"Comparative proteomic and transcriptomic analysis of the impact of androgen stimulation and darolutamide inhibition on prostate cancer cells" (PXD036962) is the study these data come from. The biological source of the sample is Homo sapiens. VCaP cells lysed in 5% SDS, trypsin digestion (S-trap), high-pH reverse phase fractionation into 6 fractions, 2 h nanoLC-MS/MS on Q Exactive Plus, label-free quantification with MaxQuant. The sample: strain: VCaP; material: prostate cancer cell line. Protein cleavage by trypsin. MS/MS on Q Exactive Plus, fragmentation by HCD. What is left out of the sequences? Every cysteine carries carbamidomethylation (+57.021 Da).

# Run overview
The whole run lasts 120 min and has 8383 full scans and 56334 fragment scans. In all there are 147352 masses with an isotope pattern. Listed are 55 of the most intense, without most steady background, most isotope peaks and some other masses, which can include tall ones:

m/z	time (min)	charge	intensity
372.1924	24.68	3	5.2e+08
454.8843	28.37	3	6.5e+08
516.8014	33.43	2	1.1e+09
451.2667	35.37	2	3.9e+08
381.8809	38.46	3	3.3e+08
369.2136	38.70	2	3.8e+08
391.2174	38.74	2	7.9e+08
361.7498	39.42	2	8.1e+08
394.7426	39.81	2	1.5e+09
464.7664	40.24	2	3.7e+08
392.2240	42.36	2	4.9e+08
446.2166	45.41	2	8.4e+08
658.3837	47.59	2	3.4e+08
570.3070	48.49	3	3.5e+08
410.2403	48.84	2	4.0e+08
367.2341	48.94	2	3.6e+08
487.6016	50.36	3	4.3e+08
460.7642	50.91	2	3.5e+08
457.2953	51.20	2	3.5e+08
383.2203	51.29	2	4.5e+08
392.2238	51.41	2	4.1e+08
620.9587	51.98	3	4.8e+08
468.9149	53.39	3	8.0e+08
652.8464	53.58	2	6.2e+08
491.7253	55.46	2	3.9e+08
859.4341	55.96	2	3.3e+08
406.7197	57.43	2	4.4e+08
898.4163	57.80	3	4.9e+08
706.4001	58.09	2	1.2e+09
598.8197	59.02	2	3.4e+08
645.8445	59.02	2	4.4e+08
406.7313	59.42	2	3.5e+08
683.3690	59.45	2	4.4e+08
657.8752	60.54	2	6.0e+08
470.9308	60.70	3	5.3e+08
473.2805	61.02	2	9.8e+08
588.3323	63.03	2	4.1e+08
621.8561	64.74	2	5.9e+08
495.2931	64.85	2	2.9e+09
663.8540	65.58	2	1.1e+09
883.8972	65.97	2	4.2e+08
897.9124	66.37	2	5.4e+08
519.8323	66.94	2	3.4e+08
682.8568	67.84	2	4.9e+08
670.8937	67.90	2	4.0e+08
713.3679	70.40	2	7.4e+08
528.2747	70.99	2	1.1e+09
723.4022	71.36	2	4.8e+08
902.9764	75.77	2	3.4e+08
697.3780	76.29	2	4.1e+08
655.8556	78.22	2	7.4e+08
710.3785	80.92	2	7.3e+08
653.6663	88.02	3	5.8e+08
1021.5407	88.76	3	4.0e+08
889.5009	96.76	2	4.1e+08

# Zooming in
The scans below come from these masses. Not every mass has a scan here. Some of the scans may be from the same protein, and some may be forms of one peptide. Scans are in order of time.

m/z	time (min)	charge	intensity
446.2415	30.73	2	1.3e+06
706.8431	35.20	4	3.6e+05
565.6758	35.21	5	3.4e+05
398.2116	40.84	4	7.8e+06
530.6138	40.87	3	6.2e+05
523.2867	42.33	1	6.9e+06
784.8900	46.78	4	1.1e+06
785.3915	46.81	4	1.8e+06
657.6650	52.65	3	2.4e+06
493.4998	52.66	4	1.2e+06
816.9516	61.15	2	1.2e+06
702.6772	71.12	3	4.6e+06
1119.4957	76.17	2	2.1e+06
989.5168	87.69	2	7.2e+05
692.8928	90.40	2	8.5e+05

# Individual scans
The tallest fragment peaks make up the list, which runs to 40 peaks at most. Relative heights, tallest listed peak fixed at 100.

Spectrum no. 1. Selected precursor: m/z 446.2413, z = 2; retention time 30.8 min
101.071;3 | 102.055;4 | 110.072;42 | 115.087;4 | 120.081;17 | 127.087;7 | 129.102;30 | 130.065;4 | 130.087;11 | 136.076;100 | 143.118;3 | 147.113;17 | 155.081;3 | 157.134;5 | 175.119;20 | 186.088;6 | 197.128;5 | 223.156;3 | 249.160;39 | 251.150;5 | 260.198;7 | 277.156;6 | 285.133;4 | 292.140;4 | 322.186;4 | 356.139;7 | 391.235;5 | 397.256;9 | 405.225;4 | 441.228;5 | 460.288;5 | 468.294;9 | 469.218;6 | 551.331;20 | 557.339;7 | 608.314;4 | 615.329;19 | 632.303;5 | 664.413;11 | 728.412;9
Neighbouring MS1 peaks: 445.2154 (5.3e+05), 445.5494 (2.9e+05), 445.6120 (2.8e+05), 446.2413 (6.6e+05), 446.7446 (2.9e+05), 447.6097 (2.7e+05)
Rank 1: YLM[Oxidation]AHLK, almost certain
Assigned peaks: 136.076 Y immonium, 110.072 H immonium, 249.160 a2, 129.102 y1-H2O, 551.331 y5-CH4SO, 615.329 y5, 147.113 y1, 130.087 y1-NH3, 664.413 y6-CH4SO, 397.256 y3, 468.294 y4, 728.412 y6, 356.139 internal M[Oxidation]AH, 260.198 y2, 277.156 b2, 251.150 internal HL, 322.186 internal AHL, 223.156 internal HL-CO

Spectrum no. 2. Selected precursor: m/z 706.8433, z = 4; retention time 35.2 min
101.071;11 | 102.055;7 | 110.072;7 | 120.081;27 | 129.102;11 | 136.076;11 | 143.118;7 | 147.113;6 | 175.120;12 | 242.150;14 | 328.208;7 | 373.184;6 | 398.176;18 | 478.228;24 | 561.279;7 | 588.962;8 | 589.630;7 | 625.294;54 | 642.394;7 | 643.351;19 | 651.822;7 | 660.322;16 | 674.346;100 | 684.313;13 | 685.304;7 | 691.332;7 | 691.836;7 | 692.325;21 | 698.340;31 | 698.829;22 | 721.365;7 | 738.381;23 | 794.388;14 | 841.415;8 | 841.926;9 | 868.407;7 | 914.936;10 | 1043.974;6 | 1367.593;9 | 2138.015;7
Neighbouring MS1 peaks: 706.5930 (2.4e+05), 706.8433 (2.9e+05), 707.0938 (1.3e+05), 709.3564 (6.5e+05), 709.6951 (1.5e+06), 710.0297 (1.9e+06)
Rank 1: LQQHVDKLEHHSTQM[Oxidation]QELFSSER isolated at M+1, highly likely
Assigned peaks: 674.346 b11-H2O(2+), 625.294 y5, 120.081 F immonium, 478.228 y4, 738.381 y6, 242.150 b2, 175.120 y1, 101.071 Q immonium, 914.936 b15(2+), 841.415 b14(2+), 721.365 b6, 110.072 H immonium, 102.055 E immonium, 561.279 b14(3+), 373.184 y3-H2O

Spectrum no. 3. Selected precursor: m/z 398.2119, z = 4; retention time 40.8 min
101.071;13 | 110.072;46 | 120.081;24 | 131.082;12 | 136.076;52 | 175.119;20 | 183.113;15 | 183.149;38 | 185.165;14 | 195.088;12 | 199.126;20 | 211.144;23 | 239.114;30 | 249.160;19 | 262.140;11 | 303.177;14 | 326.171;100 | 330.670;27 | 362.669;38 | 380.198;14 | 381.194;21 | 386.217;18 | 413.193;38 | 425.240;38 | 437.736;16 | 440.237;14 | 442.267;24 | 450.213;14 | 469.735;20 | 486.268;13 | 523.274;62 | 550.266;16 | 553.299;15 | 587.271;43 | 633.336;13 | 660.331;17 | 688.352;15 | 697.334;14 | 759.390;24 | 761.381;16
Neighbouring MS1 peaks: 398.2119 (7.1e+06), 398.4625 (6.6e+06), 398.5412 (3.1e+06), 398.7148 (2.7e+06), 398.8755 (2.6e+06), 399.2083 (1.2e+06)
Rank 1: PIDVQVITHHM[Oxidation]QR, almost certain
Assigned peaks: 326.171 b3, 523.274 y4-CH4SO, 110.072 H immonium, 587.271 y4, 362.669 y5(2+), 183.149 a2, 413.193 y6(2+), 425.240 b4, 239.114 internal TH, 330.670 y5-CH4SO(2+), 442.267 internal QVIT, 211.144 b2, 381.194 y6-CH4SO(2+), 175.119 y1, 469.735 y7(2+), 386.217 y3-CH4SO, 660.331 y5-CH4SO, 437.736 y7-CH4SO(2+), 761.381 y6-CH4SO, 553.299 b5, 303.177 y2, 450.213 y3, 101.071 Q immonium

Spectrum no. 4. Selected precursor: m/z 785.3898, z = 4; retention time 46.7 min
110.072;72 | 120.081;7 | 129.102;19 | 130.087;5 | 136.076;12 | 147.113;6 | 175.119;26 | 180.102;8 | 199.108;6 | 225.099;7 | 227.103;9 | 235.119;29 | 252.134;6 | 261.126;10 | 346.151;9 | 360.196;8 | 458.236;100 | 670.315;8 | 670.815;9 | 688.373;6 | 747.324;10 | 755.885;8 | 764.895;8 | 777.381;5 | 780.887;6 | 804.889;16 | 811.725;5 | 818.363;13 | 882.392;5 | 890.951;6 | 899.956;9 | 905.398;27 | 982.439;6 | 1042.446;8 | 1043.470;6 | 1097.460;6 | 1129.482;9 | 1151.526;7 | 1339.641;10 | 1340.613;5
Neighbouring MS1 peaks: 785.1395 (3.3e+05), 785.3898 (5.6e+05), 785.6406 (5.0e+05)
Rank 1: HPELTKPPPLM[Oxidation]AAEPTAPLSHSASSDPADR isolated at M+2, highly likely
Assigned peaks: 458.236 y4, 110.072 H immonium, 235.119 b2, 905.398 y9, 175.119 y1, 804.889 y16(2+), 818.363 y8, 261.126 internal LM[Oxidation], 747.324 y7, 670.815 y13(2+) 13C, 227.103 internal PE, 1129.482 y11, 346.151 b3-H2O, 1042.446 y10, 670.315 y13(2+), 755.885 b14-H2O(2+), 764.895 b14(2+), 225.099 internal SH, 890.951 b17-NH3(2+), 688.373 b6-H2O, 199.108 internal PT

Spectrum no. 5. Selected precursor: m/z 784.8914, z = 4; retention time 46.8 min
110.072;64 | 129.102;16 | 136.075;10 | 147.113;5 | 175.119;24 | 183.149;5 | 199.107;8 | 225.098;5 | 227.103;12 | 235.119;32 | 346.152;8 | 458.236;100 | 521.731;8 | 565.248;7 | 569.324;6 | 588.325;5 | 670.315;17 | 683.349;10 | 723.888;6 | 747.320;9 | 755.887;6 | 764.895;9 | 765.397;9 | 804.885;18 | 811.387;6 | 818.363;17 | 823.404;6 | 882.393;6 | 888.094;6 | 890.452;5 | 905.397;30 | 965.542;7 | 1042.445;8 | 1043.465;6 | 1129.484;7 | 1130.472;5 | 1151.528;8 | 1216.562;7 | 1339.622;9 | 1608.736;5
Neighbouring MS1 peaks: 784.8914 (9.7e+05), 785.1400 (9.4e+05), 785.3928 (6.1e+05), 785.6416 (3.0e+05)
Rank 1: HPELTKPPPLM[Oxidation]AAEPTAPLSHSASSDPADR, highly likely
Assigned peaks: 458.236 y4, 110.072 H immonium, 235.119 b2, 905.397 y9, 175.119 y1, 804.885 y16(2+), 818.363 y8, 670.315 y13(2+), 227.103 internal PE, 747.320 y7, 1339.622 y13, 765.397 b14(2+) 13C, 764.895 b14(2+), 346.152 b3-H2O, 521.731 y10(2+), 1042.445 y10, 199.107 internal PT, 565.248 y11(2+), 1129.484 y11, 755.887 b14-H2O(2+), 890.452 b17-H2O(2+), 225.098 internal SH

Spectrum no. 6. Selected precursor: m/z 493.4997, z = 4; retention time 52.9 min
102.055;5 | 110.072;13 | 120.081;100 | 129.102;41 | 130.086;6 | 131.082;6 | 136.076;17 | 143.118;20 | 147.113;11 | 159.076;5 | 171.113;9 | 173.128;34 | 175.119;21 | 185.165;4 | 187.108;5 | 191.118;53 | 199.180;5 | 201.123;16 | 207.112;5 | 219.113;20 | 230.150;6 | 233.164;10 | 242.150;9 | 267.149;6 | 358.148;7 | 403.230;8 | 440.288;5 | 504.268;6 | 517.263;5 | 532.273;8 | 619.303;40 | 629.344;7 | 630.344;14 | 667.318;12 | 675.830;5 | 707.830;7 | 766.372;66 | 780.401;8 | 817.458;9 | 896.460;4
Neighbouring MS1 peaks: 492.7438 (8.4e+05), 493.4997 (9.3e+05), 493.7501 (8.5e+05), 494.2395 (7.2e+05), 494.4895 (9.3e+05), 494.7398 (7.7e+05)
Rank 1: SLVSAVSFM[Oxidation]HEEAGVVHR, highly likely
Assigned peaks: 120.081 F immonium, 173.128 a2, 175.119 y1, 201.123 b2, 110.072 H immonium, 707.830 y12(2+), 102.055 E immonium, 675.830 y12-CH4SO(2+), 517.263 y9(2+), 896.460 y8

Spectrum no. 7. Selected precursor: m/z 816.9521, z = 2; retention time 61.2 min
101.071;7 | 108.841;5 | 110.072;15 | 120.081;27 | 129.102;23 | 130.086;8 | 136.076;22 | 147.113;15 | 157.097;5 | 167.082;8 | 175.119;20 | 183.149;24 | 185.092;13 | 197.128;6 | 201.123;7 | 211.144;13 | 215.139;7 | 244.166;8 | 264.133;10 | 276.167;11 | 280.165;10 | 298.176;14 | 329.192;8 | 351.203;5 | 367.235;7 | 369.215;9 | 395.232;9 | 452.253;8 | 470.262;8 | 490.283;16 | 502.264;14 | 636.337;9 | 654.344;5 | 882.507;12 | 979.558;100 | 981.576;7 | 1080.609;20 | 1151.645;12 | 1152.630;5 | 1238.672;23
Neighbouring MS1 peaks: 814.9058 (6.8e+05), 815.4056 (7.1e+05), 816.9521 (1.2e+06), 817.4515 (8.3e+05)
Rank 1: PSPISATPPALVPETR, almost certain
Assigned peaks: 979.558 y9, 183.149 internal PI-CO, 1238.672 y12, 175.119 y1, 1080.609 y10, 490.283 y9(2+), 298.176 internal SPI, 502.264 y4, 185.092 b2, 211.144 internal PI, 1151.645 y11, 882.507 y8, 276.167 y2, 264.133 b3-H2O, 280.165 internal SPI-H2O, 636.337 b7-H2O, 395.232 b4, 369.215 internal PISA, 470.262 internal PISAT, 167.082 b2-H2O, 201.123 internal IS, 367.235 a4, 197.128 internal VP, 157.097 a2, 654.344 b7

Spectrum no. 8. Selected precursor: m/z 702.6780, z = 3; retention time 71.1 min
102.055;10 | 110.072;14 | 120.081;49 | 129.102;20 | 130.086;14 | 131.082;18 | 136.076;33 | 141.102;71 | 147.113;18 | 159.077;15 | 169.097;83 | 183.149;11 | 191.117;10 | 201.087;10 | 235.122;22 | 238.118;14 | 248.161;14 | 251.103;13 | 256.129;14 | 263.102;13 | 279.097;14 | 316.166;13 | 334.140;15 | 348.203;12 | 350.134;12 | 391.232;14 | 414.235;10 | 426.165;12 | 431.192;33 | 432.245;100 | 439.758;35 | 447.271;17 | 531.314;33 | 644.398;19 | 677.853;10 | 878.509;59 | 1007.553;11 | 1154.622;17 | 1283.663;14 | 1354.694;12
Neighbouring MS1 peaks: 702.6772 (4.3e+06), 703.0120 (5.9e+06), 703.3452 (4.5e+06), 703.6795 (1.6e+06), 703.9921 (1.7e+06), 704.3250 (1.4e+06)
Rank 1: ASPAFDYAEFEPHIVPSTK, almost certain
Assigned peaks: 432.245 y4, 169.097 internal PA, 141.102 internal PA-CO, 878.509 y8, 120.081 F immonium, 439.758 y8(2+), 431.192 internal PAFD, 136.076 Y immonium, 531.314 y5, 129.102 y1-H2O, 644.398 y6, 131.082 a2, 147.113 y1, 1154.622 y10, 447.271 internal PHIV, 334.140 internal AFD, 159.077 b2, 1283.663 y11, 130.086 y1-NH3, 238.118 b3-H2O, 391.232 y7(2+), 279.097 internal DY, 256.129 b3, 248.161 y2, 110.072 H immonium, 251.103 internal DY-CO, 263.102 internal FD, 316.166 internal PAF, 350.134 internal DYA, 348.203 internal PHI, 1354.694 y12, 426.165 internal FDY, 1007.553 y9, 677.853 y12(2+), 201.087 internal AE, 414.235 y4-H2O, 102.055 E immonium

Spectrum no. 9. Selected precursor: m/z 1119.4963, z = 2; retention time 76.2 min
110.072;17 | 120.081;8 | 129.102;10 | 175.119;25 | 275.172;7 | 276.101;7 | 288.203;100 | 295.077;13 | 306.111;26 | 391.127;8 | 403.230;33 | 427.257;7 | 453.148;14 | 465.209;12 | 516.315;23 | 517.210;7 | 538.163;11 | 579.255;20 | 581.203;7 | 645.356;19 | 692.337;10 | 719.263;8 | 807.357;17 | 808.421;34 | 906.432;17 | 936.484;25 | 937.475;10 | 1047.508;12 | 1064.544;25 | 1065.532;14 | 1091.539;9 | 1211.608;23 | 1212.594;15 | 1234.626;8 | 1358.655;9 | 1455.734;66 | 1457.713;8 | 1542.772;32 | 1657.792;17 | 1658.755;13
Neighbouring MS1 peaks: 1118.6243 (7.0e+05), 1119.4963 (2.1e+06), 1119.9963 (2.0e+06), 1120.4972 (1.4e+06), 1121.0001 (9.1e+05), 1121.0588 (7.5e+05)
Rank 1: SAM[Oxidation]M[Oxidation]QDSPFFQQYELDLR, almost certain
Assigned peaks: 288.203 y2, 1455.734 y11, 808.421 y6, 403.230 y3, 1542.772 y12, 306.111 b3, 936.484 y7, 1064.544 y8, 175.119 y1, 1211.608 y9, 516.315 y4, 645.356 y5, 1657.792 y13, 453.148 b4, 295.077 internal M[Oxidation]M[Oxidation], 1047.508 y8-NH3, 538.163 internal M[Oxidation]M[Oxidation]QD, 391.127 internal M[Oxidation]QD, 719.263 b7-CH4SO, 120.081 F immonium, 276.101 internal M[Oxidation]Q, 517.210 b5-CH4SO, 581.203 b5

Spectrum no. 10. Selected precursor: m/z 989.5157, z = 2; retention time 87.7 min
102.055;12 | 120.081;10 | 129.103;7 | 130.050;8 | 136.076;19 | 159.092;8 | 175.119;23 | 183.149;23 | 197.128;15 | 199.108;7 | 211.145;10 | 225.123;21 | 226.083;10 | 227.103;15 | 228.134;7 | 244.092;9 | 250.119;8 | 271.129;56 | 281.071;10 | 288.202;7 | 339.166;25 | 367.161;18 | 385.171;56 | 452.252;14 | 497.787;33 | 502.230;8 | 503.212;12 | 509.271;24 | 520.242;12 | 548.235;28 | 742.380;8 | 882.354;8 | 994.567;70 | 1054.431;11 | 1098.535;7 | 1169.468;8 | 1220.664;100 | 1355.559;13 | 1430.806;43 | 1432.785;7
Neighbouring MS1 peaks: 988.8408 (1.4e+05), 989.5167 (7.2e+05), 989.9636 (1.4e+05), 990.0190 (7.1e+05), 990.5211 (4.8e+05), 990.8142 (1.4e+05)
Rank 1: [Formyl]-LENYPIPEPGPNEVLLR, less likely
Assigned peaks: 1220.664 y11, 994.567 y9, 385.171 b3, 271.129 b2, 1430.806 y13, 497.787 y9(2+), 548.235 b4, 183.149 internal PI-CO, 175.119 y1, 136.076 Y immonium, 367.161 b3-H2O, 227.103 internal PE, 520.242 a4, 102.055 E immonium, 211.145 internal PI, 226.083 internal EN-H2O, 244.092 internal EN, 199.108 internal PE-CO, 288.202 y2

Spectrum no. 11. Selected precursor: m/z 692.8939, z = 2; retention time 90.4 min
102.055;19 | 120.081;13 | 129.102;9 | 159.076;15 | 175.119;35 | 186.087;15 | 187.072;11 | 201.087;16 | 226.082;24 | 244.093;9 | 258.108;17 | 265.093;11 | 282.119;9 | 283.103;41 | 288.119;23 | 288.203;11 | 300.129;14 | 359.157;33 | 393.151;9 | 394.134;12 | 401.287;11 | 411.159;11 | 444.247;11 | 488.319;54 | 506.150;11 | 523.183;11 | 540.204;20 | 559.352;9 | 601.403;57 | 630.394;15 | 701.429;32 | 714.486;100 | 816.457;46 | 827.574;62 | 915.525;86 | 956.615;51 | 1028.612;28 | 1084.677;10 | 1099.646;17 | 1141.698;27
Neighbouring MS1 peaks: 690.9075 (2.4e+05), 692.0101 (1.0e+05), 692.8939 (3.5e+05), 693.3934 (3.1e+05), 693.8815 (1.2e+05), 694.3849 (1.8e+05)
Rank 1: ENGQEILLSLIR, almost certain
Assigned peaks: 714.486 y6, 827.574 y7, 601.403 y5, 488.319 y4, 956.615 y8, 283.103 b3-H2O, 175.119 y1, 1141.698 y10, 226.082 b2-H2O, 540.204 b5-H2O, 102.055 a1, 258.108 internal QE, 186.087 internal GQ, 300.129 internal NGQ, 411.159 b4-H2O, 288.203 y2, 401.287 y3, 1084.677 y9, 244.093 b2
Probable co-eluting peptide: TGEAIVDAALSALR [z=2] - 159.076 b2, 288.119 b3, 359.157 b4, 559.352 y5, 630.394 y6, 701.429 y7, 816.457 y8, 915.525 y9, 1028.612 y10, 1099.646 y11

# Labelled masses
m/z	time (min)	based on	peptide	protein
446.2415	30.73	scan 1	YLM[Oxidation]AHLK	CHN1
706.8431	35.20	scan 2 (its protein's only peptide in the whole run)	LQQHVDKLEHHSTQM[Oxidation]QELFSSER isolated at M+1	KIF15 (rests on one peptide)
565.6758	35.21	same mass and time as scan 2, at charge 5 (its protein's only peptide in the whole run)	LQQHVDKLEHHSTQM[Oxidation]QELFSSER isolated at M+1	KIF15 (rests on one peptide)
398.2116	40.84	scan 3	PIDVQVITHHM[Oxidation]QR	ACTR3
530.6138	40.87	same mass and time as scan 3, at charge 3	PIDVQVITHHM[Oxidation]QR	ACTR3
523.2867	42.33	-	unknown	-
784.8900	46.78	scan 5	HPELTKPPPLM[Oxidation]AAEPTAPLSHSASSDPADR	TBC1D24
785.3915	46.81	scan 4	HPELTKPPPLM[Oxidation]AAEPTAPLSHSASSDPADR isolated at M+2	TBC1D24
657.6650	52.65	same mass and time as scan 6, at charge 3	SLVSAVSFM[Oxidation]HEEAGVVHR	RPS6KA4
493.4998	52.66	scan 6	SLVSAVSFM[Oxidation]HEEAGVVHR	RPS6KA4
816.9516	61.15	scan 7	PSPISATPPALVPETR	FBXO42
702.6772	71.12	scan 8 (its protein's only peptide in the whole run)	ASPAFDYAEFEPHIVPSTK	SURF2 (rests on one peptide)
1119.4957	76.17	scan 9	SAM[Oxidation]M[Oxidation]QDSPFFQQYELDLR	RPS6KA4
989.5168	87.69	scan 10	[Formyl]-LENYPIPEPGPNEVLLR (only a guess)	SORD, if the peptide is right
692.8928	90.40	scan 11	ENGQEILLSLIR	CHD2

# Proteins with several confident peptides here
- Scans 6 and 9: 2 peptides of Ribosomal protein S6 kinase alpha-4 (RPS6KA4, O75676). These scans cover residues 396-413 and 512-529 of its 772 residues.